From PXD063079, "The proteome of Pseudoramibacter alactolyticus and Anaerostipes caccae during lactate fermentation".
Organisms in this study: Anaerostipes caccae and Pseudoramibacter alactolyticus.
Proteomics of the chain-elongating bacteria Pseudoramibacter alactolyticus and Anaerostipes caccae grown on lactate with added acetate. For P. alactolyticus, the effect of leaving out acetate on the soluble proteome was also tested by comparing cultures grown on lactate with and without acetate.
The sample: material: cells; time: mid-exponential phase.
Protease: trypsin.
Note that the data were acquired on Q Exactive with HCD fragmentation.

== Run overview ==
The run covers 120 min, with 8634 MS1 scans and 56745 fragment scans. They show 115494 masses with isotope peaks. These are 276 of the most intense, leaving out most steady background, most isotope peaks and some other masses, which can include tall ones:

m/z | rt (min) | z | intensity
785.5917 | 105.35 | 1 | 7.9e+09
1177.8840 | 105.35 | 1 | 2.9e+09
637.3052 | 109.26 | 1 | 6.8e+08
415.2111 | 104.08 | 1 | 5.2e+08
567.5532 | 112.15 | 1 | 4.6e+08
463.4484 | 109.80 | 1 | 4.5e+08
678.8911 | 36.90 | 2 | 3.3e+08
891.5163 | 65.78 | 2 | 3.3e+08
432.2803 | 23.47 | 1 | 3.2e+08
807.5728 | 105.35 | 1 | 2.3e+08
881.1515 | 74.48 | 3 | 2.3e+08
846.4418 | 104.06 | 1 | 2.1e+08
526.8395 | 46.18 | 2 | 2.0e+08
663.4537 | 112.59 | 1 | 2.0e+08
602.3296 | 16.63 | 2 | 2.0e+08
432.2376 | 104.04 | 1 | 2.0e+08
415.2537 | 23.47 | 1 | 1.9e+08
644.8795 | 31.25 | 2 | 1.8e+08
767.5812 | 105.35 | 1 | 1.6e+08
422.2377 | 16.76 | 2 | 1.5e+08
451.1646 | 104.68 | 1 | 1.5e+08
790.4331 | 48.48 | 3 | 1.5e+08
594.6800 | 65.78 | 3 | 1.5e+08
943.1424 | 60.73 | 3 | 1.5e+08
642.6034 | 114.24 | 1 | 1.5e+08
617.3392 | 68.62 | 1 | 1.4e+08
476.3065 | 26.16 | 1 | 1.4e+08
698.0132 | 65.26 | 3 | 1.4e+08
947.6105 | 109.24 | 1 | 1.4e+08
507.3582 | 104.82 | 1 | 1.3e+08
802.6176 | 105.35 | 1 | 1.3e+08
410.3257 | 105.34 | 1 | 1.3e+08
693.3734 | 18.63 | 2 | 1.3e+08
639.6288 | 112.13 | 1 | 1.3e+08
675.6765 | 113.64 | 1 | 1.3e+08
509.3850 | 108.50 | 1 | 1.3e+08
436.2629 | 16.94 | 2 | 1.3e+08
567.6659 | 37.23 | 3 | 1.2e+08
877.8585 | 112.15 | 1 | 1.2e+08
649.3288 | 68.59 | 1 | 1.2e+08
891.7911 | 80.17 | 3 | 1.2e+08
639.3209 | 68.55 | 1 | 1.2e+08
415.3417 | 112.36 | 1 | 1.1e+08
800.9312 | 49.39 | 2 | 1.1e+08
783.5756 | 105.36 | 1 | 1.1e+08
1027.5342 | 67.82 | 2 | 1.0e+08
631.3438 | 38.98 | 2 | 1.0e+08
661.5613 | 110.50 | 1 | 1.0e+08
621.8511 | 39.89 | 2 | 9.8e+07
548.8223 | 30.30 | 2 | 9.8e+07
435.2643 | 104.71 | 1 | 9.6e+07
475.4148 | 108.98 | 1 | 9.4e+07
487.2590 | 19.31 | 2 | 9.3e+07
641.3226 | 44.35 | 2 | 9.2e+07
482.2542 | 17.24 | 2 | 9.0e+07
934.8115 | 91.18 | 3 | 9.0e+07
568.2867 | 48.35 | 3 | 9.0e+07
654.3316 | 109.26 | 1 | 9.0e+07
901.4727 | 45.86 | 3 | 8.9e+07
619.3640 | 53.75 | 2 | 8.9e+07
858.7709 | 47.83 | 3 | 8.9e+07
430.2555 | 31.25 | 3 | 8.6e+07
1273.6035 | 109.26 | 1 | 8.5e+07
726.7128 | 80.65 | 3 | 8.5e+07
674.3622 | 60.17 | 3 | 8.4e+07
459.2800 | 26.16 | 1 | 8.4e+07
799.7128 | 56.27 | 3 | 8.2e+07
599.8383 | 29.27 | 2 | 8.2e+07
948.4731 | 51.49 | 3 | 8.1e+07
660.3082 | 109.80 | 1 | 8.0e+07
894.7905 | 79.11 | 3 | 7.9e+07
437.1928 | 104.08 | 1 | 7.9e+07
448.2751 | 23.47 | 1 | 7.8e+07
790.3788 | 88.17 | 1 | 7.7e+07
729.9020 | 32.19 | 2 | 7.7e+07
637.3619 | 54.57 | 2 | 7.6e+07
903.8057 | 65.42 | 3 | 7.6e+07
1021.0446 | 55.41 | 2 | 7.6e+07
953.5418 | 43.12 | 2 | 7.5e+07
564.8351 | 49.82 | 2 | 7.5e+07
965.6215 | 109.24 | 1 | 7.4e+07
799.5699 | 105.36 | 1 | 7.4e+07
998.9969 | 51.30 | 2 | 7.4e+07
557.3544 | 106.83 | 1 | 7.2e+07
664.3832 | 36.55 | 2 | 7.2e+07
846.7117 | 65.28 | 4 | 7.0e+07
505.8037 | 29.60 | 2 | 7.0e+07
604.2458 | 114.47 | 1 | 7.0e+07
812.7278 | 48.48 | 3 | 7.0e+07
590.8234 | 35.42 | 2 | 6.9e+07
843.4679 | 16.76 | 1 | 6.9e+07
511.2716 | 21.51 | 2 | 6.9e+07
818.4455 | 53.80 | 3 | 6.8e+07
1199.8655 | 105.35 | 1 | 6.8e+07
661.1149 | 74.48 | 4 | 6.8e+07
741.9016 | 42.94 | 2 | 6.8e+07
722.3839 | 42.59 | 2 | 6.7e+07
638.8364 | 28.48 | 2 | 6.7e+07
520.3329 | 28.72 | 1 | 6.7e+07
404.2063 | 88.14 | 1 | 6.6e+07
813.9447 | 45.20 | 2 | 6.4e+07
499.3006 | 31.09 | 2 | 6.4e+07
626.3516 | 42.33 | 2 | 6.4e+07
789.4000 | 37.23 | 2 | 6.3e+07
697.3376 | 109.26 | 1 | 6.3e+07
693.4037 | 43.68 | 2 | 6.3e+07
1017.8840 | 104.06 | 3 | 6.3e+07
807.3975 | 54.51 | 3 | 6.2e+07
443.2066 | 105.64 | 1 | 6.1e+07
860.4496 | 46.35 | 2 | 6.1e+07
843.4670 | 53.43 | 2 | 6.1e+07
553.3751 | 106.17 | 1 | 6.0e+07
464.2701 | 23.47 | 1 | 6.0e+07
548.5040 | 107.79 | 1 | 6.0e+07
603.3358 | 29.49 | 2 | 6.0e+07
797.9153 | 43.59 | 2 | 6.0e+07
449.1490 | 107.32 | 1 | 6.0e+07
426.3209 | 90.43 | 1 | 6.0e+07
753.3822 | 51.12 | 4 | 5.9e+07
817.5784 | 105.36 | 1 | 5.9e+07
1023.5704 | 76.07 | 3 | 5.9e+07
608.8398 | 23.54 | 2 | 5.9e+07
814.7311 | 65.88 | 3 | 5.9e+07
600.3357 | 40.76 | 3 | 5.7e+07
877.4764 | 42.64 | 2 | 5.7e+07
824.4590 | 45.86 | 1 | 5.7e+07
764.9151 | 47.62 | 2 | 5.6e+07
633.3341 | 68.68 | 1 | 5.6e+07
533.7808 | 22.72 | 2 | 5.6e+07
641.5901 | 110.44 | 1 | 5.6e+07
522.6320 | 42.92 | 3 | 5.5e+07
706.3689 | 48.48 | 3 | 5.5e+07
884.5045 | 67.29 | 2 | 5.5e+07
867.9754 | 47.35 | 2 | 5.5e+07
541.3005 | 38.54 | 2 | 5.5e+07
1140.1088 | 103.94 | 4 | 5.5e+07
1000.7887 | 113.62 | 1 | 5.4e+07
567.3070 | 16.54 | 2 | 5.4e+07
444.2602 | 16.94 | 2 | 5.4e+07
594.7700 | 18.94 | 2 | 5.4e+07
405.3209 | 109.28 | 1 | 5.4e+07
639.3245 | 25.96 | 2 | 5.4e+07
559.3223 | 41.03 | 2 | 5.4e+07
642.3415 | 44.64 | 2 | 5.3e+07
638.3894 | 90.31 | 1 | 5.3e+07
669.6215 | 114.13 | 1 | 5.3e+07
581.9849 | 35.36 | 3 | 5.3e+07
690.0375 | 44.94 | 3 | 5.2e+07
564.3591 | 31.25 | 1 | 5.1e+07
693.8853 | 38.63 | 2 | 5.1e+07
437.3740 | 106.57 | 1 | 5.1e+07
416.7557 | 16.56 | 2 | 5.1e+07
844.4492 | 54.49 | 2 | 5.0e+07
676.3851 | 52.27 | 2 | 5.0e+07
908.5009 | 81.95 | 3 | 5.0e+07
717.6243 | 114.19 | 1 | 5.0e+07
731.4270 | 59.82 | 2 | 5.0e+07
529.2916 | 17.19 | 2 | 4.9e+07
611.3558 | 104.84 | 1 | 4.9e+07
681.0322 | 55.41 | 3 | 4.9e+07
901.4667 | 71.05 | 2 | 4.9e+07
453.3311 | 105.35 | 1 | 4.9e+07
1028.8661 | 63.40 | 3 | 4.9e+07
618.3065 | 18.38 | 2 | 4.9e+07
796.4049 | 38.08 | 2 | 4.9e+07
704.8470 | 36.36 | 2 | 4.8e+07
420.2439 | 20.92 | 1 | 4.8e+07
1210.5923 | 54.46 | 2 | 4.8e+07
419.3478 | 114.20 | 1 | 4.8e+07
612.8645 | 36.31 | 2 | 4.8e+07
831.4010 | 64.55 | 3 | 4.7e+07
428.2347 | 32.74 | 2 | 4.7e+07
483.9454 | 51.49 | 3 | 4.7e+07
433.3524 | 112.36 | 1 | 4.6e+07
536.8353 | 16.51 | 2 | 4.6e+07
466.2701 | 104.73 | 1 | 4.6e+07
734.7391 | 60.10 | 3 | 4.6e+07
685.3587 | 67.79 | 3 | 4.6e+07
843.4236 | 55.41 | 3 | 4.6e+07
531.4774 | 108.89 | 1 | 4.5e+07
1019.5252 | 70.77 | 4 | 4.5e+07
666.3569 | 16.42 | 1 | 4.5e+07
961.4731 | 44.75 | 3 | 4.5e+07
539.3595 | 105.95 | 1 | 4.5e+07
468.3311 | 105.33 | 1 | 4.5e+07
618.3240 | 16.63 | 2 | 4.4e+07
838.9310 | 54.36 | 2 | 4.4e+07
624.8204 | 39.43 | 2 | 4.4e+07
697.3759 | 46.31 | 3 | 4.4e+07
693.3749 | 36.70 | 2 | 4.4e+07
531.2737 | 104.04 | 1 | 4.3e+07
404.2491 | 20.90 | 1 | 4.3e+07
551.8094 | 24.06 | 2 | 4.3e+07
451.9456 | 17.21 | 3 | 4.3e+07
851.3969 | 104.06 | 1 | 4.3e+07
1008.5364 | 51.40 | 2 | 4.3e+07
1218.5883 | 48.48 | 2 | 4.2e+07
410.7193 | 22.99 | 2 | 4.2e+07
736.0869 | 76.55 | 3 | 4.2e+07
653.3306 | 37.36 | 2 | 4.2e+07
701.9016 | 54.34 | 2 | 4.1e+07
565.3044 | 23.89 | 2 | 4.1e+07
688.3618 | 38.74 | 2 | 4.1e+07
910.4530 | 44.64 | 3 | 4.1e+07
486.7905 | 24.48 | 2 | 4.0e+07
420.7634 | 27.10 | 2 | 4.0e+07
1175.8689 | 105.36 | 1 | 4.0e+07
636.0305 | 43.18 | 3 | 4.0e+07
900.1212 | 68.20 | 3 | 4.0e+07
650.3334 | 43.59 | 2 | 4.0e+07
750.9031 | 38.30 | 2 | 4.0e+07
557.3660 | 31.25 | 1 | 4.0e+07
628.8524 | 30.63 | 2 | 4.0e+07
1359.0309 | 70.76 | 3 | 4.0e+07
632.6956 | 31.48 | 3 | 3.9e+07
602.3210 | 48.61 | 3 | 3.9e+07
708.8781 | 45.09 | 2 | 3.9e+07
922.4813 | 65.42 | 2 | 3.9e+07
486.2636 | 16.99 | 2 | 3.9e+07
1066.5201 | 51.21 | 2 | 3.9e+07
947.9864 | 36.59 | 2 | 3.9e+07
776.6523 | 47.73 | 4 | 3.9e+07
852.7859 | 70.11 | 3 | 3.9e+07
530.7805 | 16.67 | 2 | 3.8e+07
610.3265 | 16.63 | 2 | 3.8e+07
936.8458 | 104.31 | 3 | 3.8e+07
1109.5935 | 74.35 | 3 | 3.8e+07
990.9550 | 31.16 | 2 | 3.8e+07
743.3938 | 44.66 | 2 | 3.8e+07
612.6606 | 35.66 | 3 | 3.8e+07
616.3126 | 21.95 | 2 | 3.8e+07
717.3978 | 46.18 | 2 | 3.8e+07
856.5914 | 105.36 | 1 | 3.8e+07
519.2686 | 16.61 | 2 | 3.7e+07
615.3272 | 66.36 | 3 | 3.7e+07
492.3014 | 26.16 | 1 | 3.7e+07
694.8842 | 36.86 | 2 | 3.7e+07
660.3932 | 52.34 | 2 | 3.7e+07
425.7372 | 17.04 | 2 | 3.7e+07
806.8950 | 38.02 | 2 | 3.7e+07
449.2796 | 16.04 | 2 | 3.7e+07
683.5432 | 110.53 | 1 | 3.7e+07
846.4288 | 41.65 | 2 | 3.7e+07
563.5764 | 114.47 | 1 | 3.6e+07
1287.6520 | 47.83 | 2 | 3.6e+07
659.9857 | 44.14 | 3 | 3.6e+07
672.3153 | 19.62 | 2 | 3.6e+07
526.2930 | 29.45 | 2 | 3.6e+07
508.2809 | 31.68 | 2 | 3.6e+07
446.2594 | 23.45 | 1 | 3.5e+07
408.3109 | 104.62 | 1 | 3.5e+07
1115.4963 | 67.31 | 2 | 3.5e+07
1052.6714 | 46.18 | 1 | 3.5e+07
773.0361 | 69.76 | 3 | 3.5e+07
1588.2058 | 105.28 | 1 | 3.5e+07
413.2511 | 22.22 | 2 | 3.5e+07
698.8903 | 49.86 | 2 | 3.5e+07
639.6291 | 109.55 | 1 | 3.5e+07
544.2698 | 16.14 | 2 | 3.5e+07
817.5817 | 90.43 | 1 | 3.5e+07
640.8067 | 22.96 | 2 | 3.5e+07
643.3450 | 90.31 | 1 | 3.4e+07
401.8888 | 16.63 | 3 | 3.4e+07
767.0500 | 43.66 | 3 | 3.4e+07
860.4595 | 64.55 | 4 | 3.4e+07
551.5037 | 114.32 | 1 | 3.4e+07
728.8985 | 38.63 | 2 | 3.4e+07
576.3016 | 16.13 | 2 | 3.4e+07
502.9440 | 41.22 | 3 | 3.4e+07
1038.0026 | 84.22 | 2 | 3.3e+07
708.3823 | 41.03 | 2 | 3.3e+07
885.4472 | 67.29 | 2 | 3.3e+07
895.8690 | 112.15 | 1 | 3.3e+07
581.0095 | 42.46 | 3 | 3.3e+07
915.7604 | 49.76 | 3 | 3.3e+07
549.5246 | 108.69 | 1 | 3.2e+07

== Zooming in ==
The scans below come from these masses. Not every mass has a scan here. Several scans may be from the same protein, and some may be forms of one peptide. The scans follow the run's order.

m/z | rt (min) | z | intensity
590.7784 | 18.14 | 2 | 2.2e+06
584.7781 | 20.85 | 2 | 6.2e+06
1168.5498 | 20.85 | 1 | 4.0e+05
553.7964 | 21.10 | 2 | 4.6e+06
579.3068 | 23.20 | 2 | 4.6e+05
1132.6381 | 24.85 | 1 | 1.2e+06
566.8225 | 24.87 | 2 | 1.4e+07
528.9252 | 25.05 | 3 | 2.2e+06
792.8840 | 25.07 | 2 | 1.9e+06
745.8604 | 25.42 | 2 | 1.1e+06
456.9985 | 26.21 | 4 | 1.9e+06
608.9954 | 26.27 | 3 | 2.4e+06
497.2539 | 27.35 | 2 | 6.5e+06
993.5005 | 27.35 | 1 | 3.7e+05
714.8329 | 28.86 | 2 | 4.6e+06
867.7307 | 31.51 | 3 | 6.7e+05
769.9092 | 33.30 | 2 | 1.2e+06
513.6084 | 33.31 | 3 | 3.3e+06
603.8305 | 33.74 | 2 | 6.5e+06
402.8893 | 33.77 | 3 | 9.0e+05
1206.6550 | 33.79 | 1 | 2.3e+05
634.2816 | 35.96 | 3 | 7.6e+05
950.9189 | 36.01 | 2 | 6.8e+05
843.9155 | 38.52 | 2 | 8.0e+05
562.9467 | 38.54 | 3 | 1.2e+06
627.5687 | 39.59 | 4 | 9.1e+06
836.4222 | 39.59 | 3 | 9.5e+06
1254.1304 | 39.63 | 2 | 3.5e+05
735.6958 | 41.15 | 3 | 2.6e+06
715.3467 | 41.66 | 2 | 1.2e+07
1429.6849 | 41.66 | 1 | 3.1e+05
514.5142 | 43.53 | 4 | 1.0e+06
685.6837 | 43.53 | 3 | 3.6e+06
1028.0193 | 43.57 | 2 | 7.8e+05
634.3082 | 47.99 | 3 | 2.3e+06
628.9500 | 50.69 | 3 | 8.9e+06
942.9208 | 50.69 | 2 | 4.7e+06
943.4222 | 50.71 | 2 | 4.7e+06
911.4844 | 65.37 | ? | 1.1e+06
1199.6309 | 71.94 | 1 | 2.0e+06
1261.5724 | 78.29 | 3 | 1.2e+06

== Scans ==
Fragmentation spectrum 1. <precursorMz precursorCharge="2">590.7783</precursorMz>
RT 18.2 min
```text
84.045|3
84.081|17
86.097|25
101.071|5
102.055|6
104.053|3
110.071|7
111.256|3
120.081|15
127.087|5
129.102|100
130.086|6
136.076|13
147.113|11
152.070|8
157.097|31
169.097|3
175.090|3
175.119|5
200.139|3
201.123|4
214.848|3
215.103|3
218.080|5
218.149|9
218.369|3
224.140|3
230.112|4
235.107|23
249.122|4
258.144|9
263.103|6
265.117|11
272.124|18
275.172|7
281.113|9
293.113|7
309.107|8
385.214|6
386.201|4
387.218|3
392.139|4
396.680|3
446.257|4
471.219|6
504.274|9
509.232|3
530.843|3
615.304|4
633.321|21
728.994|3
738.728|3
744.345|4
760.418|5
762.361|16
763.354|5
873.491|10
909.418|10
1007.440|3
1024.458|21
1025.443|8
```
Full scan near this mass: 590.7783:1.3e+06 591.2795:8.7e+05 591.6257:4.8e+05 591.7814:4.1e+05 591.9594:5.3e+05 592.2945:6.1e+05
Proposed peptides:
* GVDFEETQQK, firm, 99%
Source protein: Putative iron-sulfur cluster-binding protein (HMP0721_2473, E6MKD7)
Matched peaks: 84.045 immonium E-H2O, 84.081 immonium K-NH3, 101.071 immonium Q, 102.055 immonium E, 120.081 immonium F, 129.102 a2, 130.086 y1-NH3, 147.113 y1, 157.097 b2, 215.103 VD internal, 230.112 TQ internal, 235.107 DF-CO internal, 258.144 y2-NH3, 263.103 DF internal, 272.124 b3, 275.172 y2, 386.201 y3-NH3, 504.274 y4, 615.304 y5-H2O, 633.321 y5, 744.345 y6-H2O, 762.361 y6, 909.418 y7, 1007.440 y8-NH3, 1024.458 y8

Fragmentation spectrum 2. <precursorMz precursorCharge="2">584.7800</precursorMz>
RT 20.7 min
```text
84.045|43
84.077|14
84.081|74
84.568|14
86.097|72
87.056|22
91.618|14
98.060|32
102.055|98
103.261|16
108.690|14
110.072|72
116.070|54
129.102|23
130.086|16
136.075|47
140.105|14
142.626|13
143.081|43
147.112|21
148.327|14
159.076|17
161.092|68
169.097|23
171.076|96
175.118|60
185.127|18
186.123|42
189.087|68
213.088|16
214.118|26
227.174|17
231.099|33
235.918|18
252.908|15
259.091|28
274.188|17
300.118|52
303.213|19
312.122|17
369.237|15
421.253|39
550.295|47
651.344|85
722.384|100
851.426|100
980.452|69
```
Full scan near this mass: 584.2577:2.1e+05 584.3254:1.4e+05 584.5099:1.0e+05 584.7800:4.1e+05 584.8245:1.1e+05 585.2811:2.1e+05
Proposed peptides:
* STEEATEFVR, firm, 99%
Source protein: Putative iron-sulfur cluster-binding protein (HMP0721_2473, E6MKD7)
Matched peaks: 84.045 immonium E-H2O, 102.055 immonium E, 161.092 a2, 171.076 b2-H2O, 175.118 y1, 189.087 b2, 213.088 TE-H2O internal, 231.099 TE internal, 259.091 EE internal, 274.188 y2, 300.118 b3-H2O, 421.253 y3, 550.295 y4, 651.344 y5, 722.384 y6, 851.426 y7, 980.452 y8

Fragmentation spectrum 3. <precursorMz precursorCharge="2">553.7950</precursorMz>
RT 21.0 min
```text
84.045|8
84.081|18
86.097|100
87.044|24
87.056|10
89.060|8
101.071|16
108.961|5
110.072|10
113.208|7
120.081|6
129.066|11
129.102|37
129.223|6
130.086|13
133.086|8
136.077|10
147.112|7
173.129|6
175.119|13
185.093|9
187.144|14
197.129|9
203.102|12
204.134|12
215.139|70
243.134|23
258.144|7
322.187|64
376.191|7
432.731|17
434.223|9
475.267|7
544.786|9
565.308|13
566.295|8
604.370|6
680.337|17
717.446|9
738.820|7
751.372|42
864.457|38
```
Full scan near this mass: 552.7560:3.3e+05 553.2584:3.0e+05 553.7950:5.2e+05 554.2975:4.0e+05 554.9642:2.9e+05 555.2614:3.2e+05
Proposed peptides:
* EILADKDFR, firm, 99%
Source protein: Putative iron-sulfur cluster-binding protein (HMP0721_2473, E6MKD7)
Matched peaks: 84.045 immonium E-H2O, 84.081 immonium K-NH3, 86.097 immonium L/I, 120.081 immonium F, 175.119 y1, 215.139 a2, 243.134 b2, 322.187 y2, 376.191 y6^2, 432.731 y7^2, 544.786 precursor-H2O^2, 565.308 y4, 680.337 y5, 751.372 y6, 864.457 y7

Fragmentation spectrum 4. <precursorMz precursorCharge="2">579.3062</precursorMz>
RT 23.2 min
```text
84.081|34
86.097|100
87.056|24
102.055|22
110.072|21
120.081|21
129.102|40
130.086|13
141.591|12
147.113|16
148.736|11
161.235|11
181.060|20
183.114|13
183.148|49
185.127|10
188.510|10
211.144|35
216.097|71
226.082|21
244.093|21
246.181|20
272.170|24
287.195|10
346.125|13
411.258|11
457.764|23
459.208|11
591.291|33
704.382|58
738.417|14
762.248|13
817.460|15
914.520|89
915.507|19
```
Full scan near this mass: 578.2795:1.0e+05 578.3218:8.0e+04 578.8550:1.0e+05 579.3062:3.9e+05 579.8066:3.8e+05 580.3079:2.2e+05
Proposed peptides:
* NEPIISEEVK, firm, 99%
Source protein: Putative iron-sulfur cluster-binding protein (HMP0721_2473, E6MKD7)
Matched peaks: 84.081 immonium K-NH3, 86.097 immonium L/I, 87.056 a1, 102.055 immonium E, 129.102 y1-H2O, 130.086 y1-NH3, 147.113 y1, 183.148 PI-CO internal, 211.144 PI internal, 216.097 a2, 226.082 b2-H2O, 244.093 b2, 246.181 y2, 346.125 SEE internal, 411.258 PIIS internal, 457.764 y8^2, 459.208 ISEE internal, 591.291 y5, 704.382 y6, 817.460 y7, 914.520 y8

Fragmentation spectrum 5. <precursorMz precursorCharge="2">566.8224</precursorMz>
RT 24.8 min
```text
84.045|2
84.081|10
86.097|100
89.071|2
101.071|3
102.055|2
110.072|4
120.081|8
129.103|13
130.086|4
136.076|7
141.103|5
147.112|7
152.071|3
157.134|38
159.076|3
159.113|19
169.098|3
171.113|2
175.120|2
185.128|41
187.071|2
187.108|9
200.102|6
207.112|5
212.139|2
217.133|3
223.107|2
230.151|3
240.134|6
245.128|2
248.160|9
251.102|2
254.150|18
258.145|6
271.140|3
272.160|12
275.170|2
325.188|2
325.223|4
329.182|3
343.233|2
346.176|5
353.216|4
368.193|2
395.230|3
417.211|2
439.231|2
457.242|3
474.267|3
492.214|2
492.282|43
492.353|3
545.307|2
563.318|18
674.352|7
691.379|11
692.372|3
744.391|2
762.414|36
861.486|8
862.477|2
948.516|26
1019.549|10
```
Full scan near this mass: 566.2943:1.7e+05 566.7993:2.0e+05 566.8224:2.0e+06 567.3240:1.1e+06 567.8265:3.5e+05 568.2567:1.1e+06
Proposed peptides:
* IASVAQAPFTK, firm, 99%
Source protein: Putative iron-sulfur cluster-binding protein (HMP0721_2473, E6MKD7)
Matched peaks: 84.045 immonium Q-NH3, 84.081 immonium K-NH3, 86.097 immonium L/I, 101.071 immonium Q, 120.081 immonium F, 129.103 y1-H2O, 130.086 y1-NH3, 141.103 AP-CO internal, 147.112 y1, 157.134 a2, 159.076 AS internal, 159.113 SV-CO internal, 169.098 AP internal, 171.113 VA internal, 185.128 b2, 187.108 SV internal, 200.102 AQ internal, 217.133 PF-CO internal, 230.151 y2-H2O, 240.134 ASV-H2O internal, 245.128 PF internal, 248.160 y2, 254.150 b3-H2O, 258.145 ASV internal, 271.140 AQA internal, 272.160 b3, 329.182 ASVA internal, 346.176 PFT internal, 353.216 b4-H2O, 368.193 AQAP internal, 395.230 y3, 417.211 APFT internal, 474.267 y4-H2O, 492.282 y4, 545.307 y5-H2O, 563.318 y5, 674.352 y6-NH3, 691.379 y6, 762.414 y7, 861.486 y8, 948.516 y9, 1019.549 y10

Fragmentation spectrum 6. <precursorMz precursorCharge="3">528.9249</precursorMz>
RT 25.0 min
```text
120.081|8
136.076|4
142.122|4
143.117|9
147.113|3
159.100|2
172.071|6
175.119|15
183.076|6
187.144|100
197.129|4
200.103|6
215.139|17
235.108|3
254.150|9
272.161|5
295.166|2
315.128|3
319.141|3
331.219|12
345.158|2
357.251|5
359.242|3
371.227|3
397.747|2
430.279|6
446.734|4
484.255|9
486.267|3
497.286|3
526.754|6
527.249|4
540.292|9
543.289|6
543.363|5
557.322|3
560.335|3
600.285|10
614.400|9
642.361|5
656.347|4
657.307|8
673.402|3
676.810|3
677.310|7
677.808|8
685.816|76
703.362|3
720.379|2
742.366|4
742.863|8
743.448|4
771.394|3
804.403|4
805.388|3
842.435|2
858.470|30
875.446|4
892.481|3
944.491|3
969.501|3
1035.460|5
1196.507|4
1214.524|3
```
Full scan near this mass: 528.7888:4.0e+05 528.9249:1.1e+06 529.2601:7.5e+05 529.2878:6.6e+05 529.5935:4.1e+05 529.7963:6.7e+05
Proposed peptides:
* TLGNFC(cam)ATYPERR, firm, 99%
Source protein: Putative iron-sulfur cluster-binding protein (HMP0721_2473, E6MKD7)
Matched peaks: 120.081 immonium F, 136.076 immonium Y, 172.071 GN internal, 175.119 y1, 187.144 a2, 197.129 b2-H2O, 215.139 b2, 254.150 b3-H2O, 272.161 b3, 319.141 GNF internal, 331.219 y2, 446.734 y7^2, 526.754 y8^2, 540.292 y4-NH3, 557.322 y4, 600.285 y9^2, 657.307 y10^2, 676.810 y11-H2O^2, 677.310 y11-NH3^2, 677.808 y11-NH3^2+i, 685.816 y11^2, 720.379 y5, 742.366 y12^2, 804.403 y6-NH3, 875.446 y7-NH3, 1035.460 y8-NH3

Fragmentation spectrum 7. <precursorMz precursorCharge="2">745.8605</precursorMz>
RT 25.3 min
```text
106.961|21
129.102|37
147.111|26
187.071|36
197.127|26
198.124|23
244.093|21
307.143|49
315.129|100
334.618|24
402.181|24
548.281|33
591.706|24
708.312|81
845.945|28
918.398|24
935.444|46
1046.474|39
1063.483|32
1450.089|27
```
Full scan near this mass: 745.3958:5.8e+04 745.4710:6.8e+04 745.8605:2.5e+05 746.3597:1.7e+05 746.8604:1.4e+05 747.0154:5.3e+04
Proposed peptides:
* ADQIQNIC(cam)LQC(cam)K, firm, 99%
Source protein: Putative iron-sulfur cluster-binding protein (HMP0721_2473, E6MKD7)
Matched peaks: 129.102 y1-H2O, 147.111 y1, 187.071 b2, 244.093 DQ internal, 307.143 y2, 315.129 b3, 402.181 C(cam)LQ internal, 548.281 y4, 708.312 y5, 918.398 y7-NH3, 935.444 y7, 1046.474 y8-NH3, 1063.483 y8

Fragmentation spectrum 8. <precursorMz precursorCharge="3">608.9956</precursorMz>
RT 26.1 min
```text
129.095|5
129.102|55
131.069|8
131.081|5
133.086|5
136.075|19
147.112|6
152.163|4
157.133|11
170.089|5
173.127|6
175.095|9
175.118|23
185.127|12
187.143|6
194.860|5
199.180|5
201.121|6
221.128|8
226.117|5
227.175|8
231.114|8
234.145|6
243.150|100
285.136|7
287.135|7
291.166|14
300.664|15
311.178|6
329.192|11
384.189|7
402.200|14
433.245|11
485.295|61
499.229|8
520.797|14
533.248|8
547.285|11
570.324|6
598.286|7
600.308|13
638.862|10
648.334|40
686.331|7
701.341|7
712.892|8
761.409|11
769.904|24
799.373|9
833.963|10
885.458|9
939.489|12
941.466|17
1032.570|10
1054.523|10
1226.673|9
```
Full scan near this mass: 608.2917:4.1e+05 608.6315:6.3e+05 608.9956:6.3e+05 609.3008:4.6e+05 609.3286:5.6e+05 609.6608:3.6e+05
Proposed peptides:
* ASKDFHVVILDDPGRR, firm, 99%
Source protein: Putative iron-sulfur cluster-binding protein (HMP0721_2473, E6MKD7)
Matched peaks: 131.081 a2, 175.118 y1, 199.180 IL-CO internal, 227.175 IL internal, 243.150 y4^2, 285.136 FH internal, 300.664 y5^2, 384.189 b4-H2O, 402.200 b4, 485.295 y4, 499.229 DFHV internal, 520.797 y9^2, 570.324 y10^2, 638.862 y11^2, 686.331 b6, 761.409 y13-NH3^2, 769.904 y13^2, 833.963 y14^2

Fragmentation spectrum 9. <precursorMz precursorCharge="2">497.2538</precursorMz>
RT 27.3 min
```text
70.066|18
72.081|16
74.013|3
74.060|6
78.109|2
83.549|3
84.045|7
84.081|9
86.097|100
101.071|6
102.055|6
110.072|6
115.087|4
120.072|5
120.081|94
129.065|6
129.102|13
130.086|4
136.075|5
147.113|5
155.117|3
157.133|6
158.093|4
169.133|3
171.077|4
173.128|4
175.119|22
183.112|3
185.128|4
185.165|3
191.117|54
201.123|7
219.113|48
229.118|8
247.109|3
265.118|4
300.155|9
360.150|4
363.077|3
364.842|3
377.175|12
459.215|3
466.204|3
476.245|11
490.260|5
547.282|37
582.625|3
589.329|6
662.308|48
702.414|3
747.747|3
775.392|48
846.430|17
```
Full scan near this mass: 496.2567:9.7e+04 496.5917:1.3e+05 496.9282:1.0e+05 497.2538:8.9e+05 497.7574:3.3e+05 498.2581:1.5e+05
Proposed peptides:
* FALDAVSDR, firm, 99%
Source protein: Putative iron-sulfur cluster-binding protein (HMP0721_2473, E6MKD7)
Matched peaks: 72.081 immonium V, 86.097 immonium L/I, 120.081 immonium F, 157.133 AL-CO internal, 158.093 y1-NH3, 175.119 y1, 185.128 AL internal, 191.117 a2, 201.123 LD-CO internal, 219.113 b2, 229.118 LD internal, 300.155 ALD internal, 360.150 y3-NH3, 377.175 y3, 459.215 y4-NH3, 476.245 y4, 547.282 y5, 662.308 y6, 775.392 y7, 846.430 y8

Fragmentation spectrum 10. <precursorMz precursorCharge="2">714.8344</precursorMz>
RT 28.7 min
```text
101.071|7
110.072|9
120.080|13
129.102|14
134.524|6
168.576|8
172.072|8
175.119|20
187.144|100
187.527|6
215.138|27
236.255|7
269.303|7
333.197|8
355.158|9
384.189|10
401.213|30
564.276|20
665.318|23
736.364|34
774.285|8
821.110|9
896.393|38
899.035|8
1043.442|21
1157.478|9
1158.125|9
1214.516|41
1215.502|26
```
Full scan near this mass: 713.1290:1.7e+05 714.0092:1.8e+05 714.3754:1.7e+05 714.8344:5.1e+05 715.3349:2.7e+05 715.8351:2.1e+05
Compared with scan 6, the neutral mass is about 156.10 Da lighter. Recurring here: that scan's b2 and y1. Moved by the same mass: scan 6's y4 to 401.213 (y3 here), y5 to 564.276 (y4 here).
Proposed peptides:
* TLGNFC(cam)ATYPER, firm, 99%
Source protein: Putative iron-sulfur cluster-binding protein (HMP0721_2473, E6MKD7)
Matched peaks: 120.080 immonium F, 172.072 GN internal, 175.119 y1, 187.144 a2, 215.138 b2, 384.189 y3-NH3, 401.213 y3, 564.276 y4, 665.318 y5, 736.364 y6, 896.393 y7, 1043.442 y8, 1214.516 y10

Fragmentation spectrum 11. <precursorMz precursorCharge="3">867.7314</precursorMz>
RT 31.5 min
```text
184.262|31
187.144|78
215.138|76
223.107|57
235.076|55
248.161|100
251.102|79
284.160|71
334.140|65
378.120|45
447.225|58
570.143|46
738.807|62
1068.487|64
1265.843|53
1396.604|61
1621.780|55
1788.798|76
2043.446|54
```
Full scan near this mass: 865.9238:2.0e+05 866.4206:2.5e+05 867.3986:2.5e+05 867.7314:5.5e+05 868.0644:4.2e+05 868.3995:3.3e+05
Proposed peptides:
* ITSYISM(ox)YTGATEVC(cam)TDKEADTK via the M+1 peak, tentative, 60%
Source protein: Putative iron-sulfur cluster-binding protein (HMP0721_2473, E6MKD7), if the peptide is right
Matched peaks: 187.144 a2, 215.138 b2, 223.107 SY-CO internal, 235.076 SM(ox) internal, 248.161 y2, 251.102 SY internal, 284.160 b3-H2O, 447.225 b4-H2O, 1068.487 y19^2, 1396.604 y12, 1788.798 y16

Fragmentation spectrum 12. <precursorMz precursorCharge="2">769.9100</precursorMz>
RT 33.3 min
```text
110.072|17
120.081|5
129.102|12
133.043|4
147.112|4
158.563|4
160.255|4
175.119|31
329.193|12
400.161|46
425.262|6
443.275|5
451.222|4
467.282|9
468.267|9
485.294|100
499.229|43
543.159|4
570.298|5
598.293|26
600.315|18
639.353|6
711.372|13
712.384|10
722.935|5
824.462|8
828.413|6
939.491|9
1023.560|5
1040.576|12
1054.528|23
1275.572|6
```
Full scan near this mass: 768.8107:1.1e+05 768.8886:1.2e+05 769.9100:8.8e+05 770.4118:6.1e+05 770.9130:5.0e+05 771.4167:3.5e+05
Relative to scan 8, this peptide measures about 286.16 Da lighter. The peaks in common include scan 8's y1 and y4. Moved by the same mass: that scan's b6 to 400.161 (b3 here).
Proposed peptides:
* DFHVVILDDPGRR, firm, 99%
Source protein: Putative iron-sulfur cluster-binding protein (HMP0721_2473, E6MKD7)
Matched peaks: 110.072 immonium H, 120.081 immonium F, 175.119 y1, 400.161 b3, 467.282 y4-H2O, 468.267 y4-NH3, 485.294 y4, 499.229 b4, 570.298 a5, 598.293 b5, 600.315 y5, 711.372 b6, 712.384 y12^2, 824.462 b7, 939.491 b8, 1023.560 y9-NH3, 1040.576 y9, 1054.528 b9

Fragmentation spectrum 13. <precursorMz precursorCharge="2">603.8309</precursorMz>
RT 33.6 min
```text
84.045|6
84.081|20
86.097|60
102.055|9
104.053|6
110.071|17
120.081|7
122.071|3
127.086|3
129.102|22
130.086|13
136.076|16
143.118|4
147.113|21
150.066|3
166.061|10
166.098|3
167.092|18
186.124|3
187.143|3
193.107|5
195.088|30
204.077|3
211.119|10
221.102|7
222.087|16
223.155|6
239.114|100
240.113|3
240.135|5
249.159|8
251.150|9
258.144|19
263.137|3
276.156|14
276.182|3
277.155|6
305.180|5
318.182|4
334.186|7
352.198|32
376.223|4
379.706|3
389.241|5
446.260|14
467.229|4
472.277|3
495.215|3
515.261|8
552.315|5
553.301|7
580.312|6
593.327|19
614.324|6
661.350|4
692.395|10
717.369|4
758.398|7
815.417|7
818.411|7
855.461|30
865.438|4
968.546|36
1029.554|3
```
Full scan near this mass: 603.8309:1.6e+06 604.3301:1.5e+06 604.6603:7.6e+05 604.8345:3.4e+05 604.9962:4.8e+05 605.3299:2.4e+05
Proposed peptides:
* THLYVFGIEK, firm, 99%
Source protein: Putative iron-sulfur cluster-binding protein (HMP0721_2473, E6MKD7)
Matched peaks: 84.045 immonium E-H2O, 84.081 immonium K-NH3, 86.097 immonium L/I, 102.055 immonium E, 110.071 immonium H, 120.081 immonium F, 129.102 y1-H2O, 130.086 y1-NH3, 136.076 immonium Y, 147.113 y1, 211.119 a2, 221.102 b2-H2O, 223.155 HL-CO internal, 239.114 b2, 249.159 LY-CO internal, 251.150 HL internal, 258.144 y2-H2O, 263.137 YV internal, 276.156 y2, 277.155 LY internal, 318.182 FGI internal, 334.186 b3-H2O, 352.198 b3, 376.223 LYV internal, 389.241 y3, 446.260 y4, 467.229 YVFG internal, 515.261 b4, 553.301 y9^2, 593.327 y5, 614.324 b5, 692.395 y6, 818.411 b7, 855.461 y7, 968.546 y8

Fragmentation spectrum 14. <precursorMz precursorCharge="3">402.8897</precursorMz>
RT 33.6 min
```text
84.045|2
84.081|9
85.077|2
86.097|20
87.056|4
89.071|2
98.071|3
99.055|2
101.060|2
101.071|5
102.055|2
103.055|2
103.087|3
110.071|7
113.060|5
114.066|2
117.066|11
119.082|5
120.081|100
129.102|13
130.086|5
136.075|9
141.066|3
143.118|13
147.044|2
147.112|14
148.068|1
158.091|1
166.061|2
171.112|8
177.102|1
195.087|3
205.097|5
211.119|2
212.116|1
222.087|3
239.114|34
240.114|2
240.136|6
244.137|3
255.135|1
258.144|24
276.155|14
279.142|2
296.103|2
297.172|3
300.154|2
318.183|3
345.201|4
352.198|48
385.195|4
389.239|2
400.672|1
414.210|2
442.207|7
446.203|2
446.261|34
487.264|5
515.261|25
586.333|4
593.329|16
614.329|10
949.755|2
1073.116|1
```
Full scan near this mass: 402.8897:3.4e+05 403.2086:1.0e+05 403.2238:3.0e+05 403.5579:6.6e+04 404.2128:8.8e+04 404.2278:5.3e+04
The same neutral mass as scan 13, at another charge and at about the same time. The peaks in common include that scan's b3, b4, b5, y1, y2, y3, y4 and y5.
Proposed peptides:
* THLYVFGIEK, firm, 99%
Source protein: Putative iron-sulfur cluster-binding protein (HMP0721_2473, E6MKD7)
Matched peaks: 84.045 immonium E-H2O, 84.081 immonium K-NH3, 86.097 immonium L/I, 102.055 immonium E, 110.071 immonium H, 120.081 immonium F, 129.102 y1-H2O, 130.086 y1-NH3, 136.075 immonium Y, 143.118 GI-CO internal, 147.112 y1, 171.112 GI internal, 177.102 FG-CO internal, 205.097 FG internal, 211.119 a2, 239.114 b2, 258.144 y2-H2O, 276.155 y2, 300.154 GIE internal, 318.183 FGI internal, 352.198 b3, 389.239 y3, 414.210 HLY internal, 446.261 y4, 487.264 a4, 515.261 b4, 586.333 a5, 593.329 y5, 614.329 b5

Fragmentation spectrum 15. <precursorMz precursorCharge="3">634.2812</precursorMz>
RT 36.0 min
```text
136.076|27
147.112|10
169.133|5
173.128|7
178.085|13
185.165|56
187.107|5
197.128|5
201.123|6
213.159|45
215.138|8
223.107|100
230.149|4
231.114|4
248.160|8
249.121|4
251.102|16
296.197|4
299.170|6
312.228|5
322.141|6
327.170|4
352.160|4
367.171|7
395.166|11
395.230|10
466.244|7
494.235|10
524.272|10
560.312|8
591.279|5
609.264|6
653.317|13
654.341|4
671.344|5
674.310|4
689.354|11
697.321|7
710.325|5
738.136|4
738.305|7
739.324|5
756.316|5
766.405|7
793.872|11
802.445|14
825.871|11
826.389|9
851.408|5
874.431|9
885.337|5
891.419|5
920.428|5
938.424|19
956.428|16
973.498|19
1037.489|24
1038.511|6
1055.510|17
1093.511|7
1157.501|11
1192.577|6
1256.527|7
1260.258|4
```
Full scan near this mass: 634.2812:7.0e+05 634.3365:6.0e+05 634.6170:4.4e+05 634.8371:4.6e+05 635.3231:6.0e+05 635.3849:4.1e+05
Proposed peptides:
* SYAADHVDEM(ox)IEEFTK, firm, 99%
Source protein: Putative iron-sulfur cluster-binding protein (HMP0721_2473, E6MKD7)
Matched peaks: 136.076 immonium Y, 147.112 y1, 223.107 a2, 230.149 y2-H2O, 248.160 y2, 251.102 b2, 322.141 b3, 352.160 DHV internal, 395.166 AADH internal, 395.230 y3, 524.272 y4, 653.317 y5, 697.321 y11^2, 766.405 y6, 793.872 y14-CH4SO^2, 825.871 y14^2, 1093.511 y9-CH4SO, 1157.501 y9, 1192.577 y10-CH4SO

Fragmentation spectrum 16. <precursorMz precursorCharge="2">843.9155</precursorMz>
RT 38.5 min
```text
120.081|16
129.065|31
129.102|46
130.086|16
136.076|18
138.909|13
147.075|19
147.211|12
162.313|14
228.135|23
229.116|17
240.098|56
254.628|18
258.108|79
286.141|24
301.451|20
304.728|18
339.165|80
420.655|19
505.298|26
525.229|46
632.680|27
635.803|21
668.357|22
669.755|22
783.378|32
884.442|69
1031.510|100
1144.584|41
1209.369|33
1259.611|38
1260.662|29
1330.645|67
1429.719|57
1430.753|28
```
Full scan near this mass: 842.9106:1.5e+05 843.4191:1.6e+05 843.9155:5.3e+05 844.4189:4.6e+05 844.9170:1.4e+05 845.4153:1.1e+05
Proposed peptides:
* EQVADLFTDYTKEK, firm, 99%
Source protein: Putative iron-sulfur cluster-binding protein (HMP0721_2473, E6MKD7)
Matched peaks: 120.081 immonium F, 129.102 y1-H2O, 130.086 y1-NH3, 136.076 immonium Y, 228.135 QV internal, 229.116 DL internal, 240.098 b2-H2O, 258.108 b2, 286.141 VAD internal, 339.165 b3-H2O, 505.298 y4, 525.229 b5-H2O, 668.357 y5, 783.378 y6, 884.442 y7, 1031.510 y8, 1144.584 y9, 1259.611 y10, 1330.645 y11, 1429.719 y12

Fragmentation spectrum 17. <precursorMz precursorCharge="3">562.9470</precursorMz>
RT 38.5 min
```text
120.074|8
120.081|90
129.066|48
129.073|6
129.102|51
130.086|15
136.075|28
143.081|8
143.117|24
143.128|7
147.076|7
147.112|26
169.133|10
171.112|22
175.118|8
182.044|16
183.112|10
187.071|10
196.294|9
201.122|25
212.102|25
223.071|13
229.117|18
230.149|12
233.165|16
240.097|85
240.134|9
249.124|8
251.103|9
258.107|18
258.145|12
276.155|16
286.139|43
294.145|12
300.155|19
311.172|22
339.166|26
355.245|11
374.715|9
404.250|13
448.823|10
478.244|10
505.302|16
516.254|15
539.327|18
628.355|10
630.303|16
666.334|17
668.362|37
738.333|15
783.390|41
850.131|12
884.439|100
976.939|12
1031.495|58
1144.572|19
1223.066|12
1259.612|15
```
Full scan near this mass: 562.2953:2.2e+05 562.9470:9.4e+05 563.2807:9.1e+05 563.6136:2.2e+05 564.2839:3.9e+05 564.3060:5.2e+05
Same neutral mass as scan 16, in a different charge state and at about the same time. Recurring here: scan 16's b2, y4, y5, y6, y7, y8, y9 and y10.
Proposed peptides:
* EQVADLFTDYTKEK, firm, 99%
Source protein: Putative iron-sulfur cluster-binding protein (HMP0721_2473, E6MKD7)
Matched peaks: 120.081 immonium F, 129.102 y1-H2O, 130.086 y1-NH3, 136.075 immonium Y, 143.117 VA-CO internal, 147.112 y1, 171.112 VA internal, 187.071 AD internal, 201.122 DL-CO internal, 229.117 DL internal, 230.149 TK internal, 240.097 b2-H2O, 249.124 FT internal, 258.107 b2, 258.145 y2-H2O, 276.155 y2, 286.139 VAD internal, 300.155 ADL internal, 339.166 b3-H2O, 404.250 y3, 505.302 y4, 516.254 y8^2, 630.303 y10^2, 668.362 y5, 783.390 y6, 884.439 y7, 1031.495 y8, 1144.572 y9, 1259.612 y10

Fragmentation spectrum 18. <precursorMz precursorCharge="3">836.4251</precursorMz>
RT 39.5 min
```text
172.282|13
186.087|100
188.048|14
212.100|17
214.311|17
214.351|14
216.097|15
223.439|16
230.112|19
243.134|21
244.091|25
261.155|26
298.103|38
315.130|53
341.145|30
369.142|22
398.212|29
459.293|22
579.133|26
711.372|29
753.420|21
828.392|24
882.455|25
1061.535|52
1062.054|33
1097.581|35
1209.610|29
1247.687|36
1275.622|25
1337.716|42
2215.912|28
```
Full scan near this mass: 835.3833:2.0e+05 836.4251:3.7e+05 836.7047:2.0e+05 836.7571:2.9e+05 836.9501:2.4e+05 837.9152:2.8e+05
Proposed peptides:
* ANEATQENQALKQEIQEALHNK, good, 90%
Source protein: Putative iron-sulfur cluster-binding protein (HMP0721_2473, E6MKD7)
Matched peaks: 186.087 b2, 212.100 TQ-H2O internal, 216.097 NE-CO internal, 230.112 TQ internal, 243.134 EI internal, 244.091 NE internal, 261.155 y2, 298.103 b3-NH3, 315.130 b3, 369.142 b4-NH3, 398.212 y3, 711.372 y6, 1061.535 y18^2, 1209.610 y10, 1337.716 y11

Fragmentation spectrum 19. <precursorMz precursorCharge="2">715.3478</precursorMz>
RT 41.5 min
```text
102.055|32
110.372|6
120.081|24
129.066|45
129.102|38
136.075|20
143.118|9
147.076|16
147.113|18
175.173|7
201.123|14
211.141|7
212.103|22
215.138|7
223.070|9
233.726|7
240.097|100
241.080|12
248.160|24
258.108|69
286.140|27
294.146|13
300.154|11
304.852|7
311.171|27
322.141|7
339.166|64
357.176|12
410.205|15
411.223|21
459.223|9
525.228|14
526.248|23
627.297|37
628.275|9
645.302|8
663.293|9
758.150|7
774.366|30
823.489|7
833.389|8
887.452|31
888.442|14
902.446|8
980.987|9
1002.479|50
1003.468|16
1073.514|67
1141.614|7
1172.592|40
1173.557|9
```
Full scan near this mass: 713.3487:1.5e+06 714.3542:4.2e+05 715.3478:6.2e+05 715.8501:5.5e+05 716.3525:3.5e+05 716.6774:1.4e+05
Relative to scan 16, this peptide measures about 257.14 Da lighter. Shared peaks include scan 16's b2. Shifted by that mass: that scan's y4 to 248.160 (y2 here), y5 to 411.223 (y3 here), y6 to 526.248 (y4 here), y7 to 627.297 (y5 here), y8 to 774.366 (y6 here).
Proposed peptides:
* EQVADLFTDYTK, firm, 99%
Source protein: Putative iron-sulfur cluster-binding protein (HMP0721_2473, E6MKD7)
Matched peaks: 102.055 a1, 120.081 immonium F, 129.102 y1-H2O, 136.075 immonium Y, 147.113 y1, 240.097 b2-H2O, 241.080 b2-NH3, 248.160 y2, 258.108 b2, 286.140 VAD internal, 300.154 ADL internal, 339.166 b3-H2O, 357.176 b3, 410.205 b4-H2O, 411.223 y3, 525.228 b5-H2O, 526.248 y4, 627.297 y5, 774.366 y6, 887.452 y7, 1002.479 y8, 1073.514 y9, 1172.592 y10

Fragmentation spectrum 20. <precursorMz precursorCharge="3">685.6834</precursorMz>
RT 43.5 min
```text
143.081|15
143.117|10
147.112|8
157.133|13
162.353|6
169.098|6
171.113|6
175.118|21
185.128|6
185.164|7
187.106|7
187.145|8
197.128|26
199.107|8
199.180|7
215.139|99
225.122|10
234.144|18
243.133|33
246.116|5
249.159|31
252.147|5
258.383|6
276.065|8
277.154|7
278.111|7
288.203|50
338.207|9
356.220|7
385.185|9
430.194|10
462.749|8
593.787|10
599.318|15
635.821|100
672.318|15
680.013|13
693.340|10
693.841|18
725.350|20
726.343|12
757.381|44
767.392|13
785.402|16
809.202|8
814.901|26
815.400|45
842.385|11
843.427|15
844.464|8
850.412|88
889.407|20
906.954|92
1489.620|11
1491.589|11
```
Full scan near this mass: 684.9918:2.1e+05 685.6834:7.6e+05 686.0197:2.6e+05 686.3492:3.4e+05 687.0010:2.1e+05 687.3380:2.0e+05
Relative to scan 3, the neutral mass is about 948.45 Da heavier. Recurring here: scan 3's b2 and y1. Shifted by that mass, divided by the ion's charge: that scan's y6^2 to 850.412 (y13^2 here), y7^2 to 906.954 (y14^2 here).
Proposed peptides:
* EILADKDFREIYNC(cam)IR, firm, 99%
Source protein: Putative iron-sulfur cluster-binding protein (HMP0721_2473, E6MKD7)
Matched peaks: 157.133 LA-CO internal, 175.118 y1, 185.128 LA internal, 215.139 a2, 225.122 b2-H2O, 243.133 b2, 249.159 IY-CO internal, 277.154 IY internal, 278.111 YN internal, 288.203 y2, 338.207 b3-H2O, 356.220 b3, 430.194 ADKD internal, 635.821 y9^2, 680.013 precursor-NH3^3, 693.340 y10^2, 757.381 y11^2, 767.392 b7-H2O, 785.402 b7, 814.901 y12^2, 815.400 y12^2+i, 850.412 y13^2, 906.954 y14^2

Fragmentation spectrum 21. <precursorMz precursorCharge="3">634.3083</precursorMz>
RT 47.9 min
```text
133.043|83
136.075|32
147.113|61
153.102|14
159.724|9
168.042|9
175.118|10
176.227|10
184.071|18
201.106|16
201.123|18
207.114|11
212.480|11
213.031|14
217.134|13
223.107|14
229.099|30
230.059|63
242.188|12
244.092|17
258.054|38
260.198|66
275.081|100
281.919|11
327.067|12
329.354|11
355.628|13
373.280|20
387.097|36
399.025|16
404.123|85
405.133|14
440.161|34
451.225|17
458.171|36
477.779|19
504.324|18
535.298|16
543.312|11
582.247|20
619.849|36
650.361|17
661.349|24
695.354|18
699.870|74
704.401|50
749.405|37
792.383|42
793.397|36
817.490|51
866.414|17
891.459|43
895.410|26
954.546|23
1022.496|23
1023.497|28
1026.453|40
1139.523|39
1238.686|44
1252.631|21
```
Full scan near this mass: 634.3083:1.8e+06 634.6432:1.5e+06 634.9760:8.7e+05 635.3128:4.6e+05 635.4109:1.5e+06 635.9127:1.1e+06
Proposed peptides:
* C(cam)NEVC(cam)GGGLHIAEMILK, firm, 99%
Source protein: Putative iron-sulfur cluster-binding protein (HMP0721_2473, E6MKD7)
Matched peaks: 133.043 a1, 147.113 y1, 242.188 y2-H2O, 244.092 NE internal, 258.054 b2-NH3, 260.198 y2, 275.081 b2, 373.280 y3, 387.097 b3-NH3, 404.123 b3, 477.779 y8^2, 504.324 y4, 619.849 y12^2, 699.870 y13^2, 704.401 y6, 749.405 y14^2, 817.490 y7, 954.546 y8, 1238.686 y12

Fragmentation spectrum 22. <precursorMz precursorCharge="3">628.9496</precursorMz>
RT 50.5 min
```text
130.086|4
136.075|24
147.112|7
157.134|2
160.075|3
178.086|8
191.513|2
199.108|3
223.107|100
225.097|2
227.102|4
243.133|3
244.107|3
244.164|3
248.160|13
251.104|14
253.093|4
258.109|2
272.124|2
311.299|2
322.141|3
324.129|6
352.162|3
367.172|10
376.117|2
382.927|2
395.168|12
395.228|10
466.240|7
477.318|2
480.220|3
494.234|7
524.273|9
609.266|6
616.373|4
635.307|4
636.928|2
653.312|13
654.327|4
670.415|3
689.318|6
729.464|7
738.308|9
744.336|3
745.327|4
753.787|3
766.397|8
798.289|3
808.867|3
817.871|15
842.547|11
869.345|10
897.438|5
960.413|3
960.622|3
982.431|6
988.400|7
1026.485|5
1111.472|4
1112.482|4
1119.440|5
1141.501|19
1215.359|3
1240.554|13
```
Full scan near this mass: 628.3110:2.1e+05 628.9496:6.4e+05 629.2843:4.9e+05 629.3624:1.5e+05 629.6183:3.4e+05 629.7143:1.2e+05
Relative to scan 15, the neutral mass is about 15.99 Da lighter. Recurring here: scan 15's b2, b3, y1, y2, y3, y4, y5 and y6. Moved by the same mass, divided by the ion's charge: that scan's y9 to 1141.501, y11^2 to 689.318, y14^2 to 817.871.
Proposed peptides:
* SYAADHVDEMIEEFTK, firm, 99%
Source protein: Putative iron-sulfur cluster-binding protein (HMP0721_2473, E6MKD7)
Matched peaks: 130.086 y1-NH3, 136.075 immonium Y, 147.112 y1, 223.107 a2, 225.097 DH-CO internal, 243.133 IE internal, 248.160 y2, 251.104 b2, 253.093 DH internal, 258.109 AAD internal, 322.141 b3, 324.129 ADH internal, 352.162 DHV internal, 376.117 DEM internal, 395.168 AADH internal, 395.228 y3, 524.273 y4, 635.307 y5-H2O, 653.312 y5, 689.318 y11^2, 738.308 y12-NH3^2, 744.336 b7, 766.397 y6, 808.867 y14-H2O^2, 817.871 y14^2, 897.438 y7, 988.400 b9, 1026.485 y8, 1119.440 b10, 1141.501 y9, 1240.554 y10

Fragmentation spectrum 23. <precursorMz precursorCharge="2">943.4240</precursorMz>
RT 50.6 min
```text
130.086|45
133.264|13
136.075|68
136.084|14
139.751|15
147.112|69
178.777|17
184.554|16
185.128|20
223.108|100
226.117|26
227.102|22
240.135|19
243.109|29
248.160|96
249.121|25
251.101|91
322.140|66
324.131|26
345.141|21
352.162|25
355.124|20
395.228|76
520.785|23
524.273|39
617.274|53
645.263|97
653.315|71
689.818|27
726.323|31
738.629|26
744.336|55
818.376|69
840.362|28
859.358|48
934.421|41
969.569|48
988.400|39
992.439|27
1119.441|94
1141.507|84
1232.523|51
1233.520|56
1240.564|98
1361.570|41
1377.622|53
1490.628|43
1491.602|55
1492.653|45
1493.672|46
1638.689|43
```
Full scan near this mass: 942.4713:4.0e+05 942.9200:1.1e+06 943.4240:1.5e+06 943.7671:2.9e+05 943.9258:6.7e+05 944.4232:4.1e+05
Proposed peptides:
* SYAADHVDEMIEEFTK via the M+1 peak, firm, 99%
Source protein: Putative iron-sulfur cluster-binding protein (HMP0721_2473, E6MKD7)
Matched peaks: 130.086 y1-NH3, 136.075 immonium Y, 147.112 y1, 223.108 a2, 248.160 y2, 251.101 b2, 322.140 b3, 324.131 ADH internal, 352.162 DHV internal, 395.228 y3, 524.273 y4, 645.263 b6, 653.315 y5, 726.323 b7-H2O, 744.336 b7, 859.358 b8, 988.400 b9, 1119.441 b10, 1141.507 y9, 1232.523 b11, 1233.520 b11+i, 1240.564 y10, 1361.570 b12, 1377.622 y11, 1490.628 b13, 1492.653 y12

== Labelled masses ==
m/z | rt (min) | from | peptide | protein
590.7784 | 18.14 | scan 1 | GVDFEETQQK | Putative iron-sulfur cluster-binding protein (E6MKD7)
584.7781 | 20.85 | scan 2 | STEEATEFVR | Putative iron-sulfur cluster-binding protein (E6MKD7)
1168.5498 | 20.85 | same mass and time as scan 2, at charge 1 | STEEATEFVR | Putative iron-sulfur cluster-binding protein (E6MKD7)
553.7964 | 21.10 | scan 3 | EILADKDFR | Putative iron-sulfur cluster-binding protein (E6MKD7)
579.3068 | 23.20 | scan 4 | NEPIISEEVK | Putative iron-sulfur cluster-binding protein (E6MKD7)
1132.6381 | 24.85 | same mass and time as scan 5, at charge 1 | IASVAQAPFTK | Putative iron-sulfur cluster-binding protein (E6MKD7)
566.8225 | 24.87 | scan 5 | IASVAQAPFTK | Putative iron-sulfur cluster-binding protein (E6MKD7)
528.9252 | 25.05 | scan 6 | TLGNFC(cam)ATYPERR | Putative iron-sulfur cluster-binding protein (E6MKD7)
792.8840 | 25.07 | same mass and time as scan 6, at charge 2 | TLGNFC(cam)ATYPERR | Putative iron-sulfur cluster-binding protein (E6MKD7)
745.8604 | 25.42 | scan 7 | ADQIQNIC(cam)LQC(cam)K | Putative iron-sulfur cluster-binding protein (E6MKD7)
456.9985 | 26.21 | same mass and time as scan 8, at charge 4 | ASKDFHVVILDDPGRR | Putative iron-sulfur cluster-binding protein (E6MKD7)
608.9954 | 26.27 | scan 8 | ASKDFHVVILDDPGRR | Putative iron-sulfur cluster-binding protein (E6MKD7)
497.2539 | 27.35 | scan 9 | FALDAVSDR | Putative iron-sulfur cluster-binding protein (E6MKD7)
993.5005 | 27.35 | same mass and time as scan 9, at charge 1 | FALDAVSDR | Putative iron-sulfur cluster-binding protein (E6MKD7)
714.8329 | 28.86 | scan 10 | TLGNFC(cam)ATYPER | Putative iron-sulfur cluster-binding protein (E6MKD7)
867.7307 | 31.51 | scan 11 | ITSYISM(ox)YTGATEVC(cam)TDKEADTK via the M+1 peak (uncertain) | Putative iron-sulfur cluster-binding protein (E6MKD7), if the peptide is right
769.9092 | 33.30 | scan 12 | DFHVVILDDPGRR | Putative iron-sulfur cluster-binding protein (E6MKD7)
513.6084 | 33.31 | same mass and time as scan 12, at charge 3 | DFHVVILDDPGRR | Putative iron-sulfur cluster-binding protein (E6MKD7)
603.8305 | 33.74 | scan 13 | THLYVFGIEK | Putative iron-sulfur cluster-binding protein (E6MKD7)
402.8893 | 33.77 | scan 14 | THLYVFGIEK | Putative iron-sulfur cluster-binding protein (E6MKD7)
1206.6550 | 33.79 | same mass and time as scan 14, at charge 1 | THLYVFGIEK | Putative iron-sulfur cluster-binding protein (E6MKD7)
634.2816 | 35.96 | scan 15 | SYAADHVDEM(ox)IEEFTK | Putative iron-sulfur cluster-binding protein (E6MKD7)
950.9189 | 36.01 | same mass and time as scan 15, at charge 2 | SYAADHVDEM(ox)IEEFTK | Putative iron-sulfur cluster-binding protein (E6MKD7)
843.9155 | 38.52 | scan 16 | EQVADLFTDYTKEK | Putative iron-sulfur cluster-binding protein (E6MKD7)
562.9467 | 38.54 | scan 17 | EQVADLFTDYTKEK | Putative iron-sulfur cluster-binding protein (E6MKD7)
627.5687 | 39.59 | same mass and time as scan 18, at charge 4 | ANEATQENQALKQEIQEALHNK | Putative iron-sulfur cluster-binding protein (E6MKD7)
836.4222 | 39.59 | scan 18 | ANEATQENQALKQEIQEALHNK | Putative iron-sulfur cluster-binding protein (E6MKD7)
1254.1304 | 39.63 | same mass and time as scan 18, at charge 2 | ANEATQENQALKQEIQEALHNK | Putative iron-sulfur cluster-binding protein (E6MKD7)
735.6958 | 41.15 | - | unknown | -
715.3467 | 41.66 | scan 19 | EQVADLFTDYTK | Putative iron-sulfur cluster-binding protein (E6MKD7)
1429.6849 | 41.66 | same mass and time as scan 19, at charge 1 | EQVADLFTDYTK | Putative iron-sulfur cluster-binding protein (E6MKD7)
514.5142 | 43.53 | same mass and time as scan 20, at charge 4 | EILADKDFREIYNC(cam)IR | Putative iron-sulfur cluster-binding protein (E6MKD7)
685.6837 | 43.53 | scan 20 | EILADKDFREIYNC(cam)IR | Putative iron-sulfur cluster-binding protein (E6MKD7)
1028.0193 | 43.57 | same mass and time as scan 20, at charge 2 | EILADKDFREIYNC(cam)IR | Putative iron-sulfur cluster-binding protein (E6MKD7)
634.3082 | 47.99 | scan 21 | C(cam)NEVC(cam)GGGLHIAEMILK | Putative iron-sulfur cluster-binding protein (E6MKD7)
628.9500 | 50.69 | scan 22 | SYAADHVDEMIEEFTK | Putative iron-sulfur cluster-binding protein (E6MKD7)
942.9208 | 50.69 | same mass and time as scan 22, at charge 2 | SYAADHVDEMIEEFTK | Putative iron-sulfur cluster-binding protein (E6MKD7)
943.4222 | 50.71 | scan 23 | SYAADHVDEMIEEFTK via the M+1 peak | Putative iron-sulfur cluster-binding protein (E6MKD7)
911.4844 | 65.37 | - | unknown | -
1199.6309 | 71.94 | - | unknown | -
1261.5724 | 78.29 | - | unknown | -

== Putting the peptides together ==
- Scans 1, 2, 3, 4, 5, 6, 7, 8, 9, 10, 12, 13, 14, 15, 16, 17, 18, 19, 20, 21, 22 and 23: 18 peptides of Putative iron-sulfur cluster-binding protein (HMP0721_2473, E6MKD7). These scans cover residues 2-23, 28-40, 46-55, 61-76, 90-99, 164-187, 235-244, 291-322, 364-375, 377-393, 409-417 and 426-436 of its 724 residues. Scan 11 may belong here too.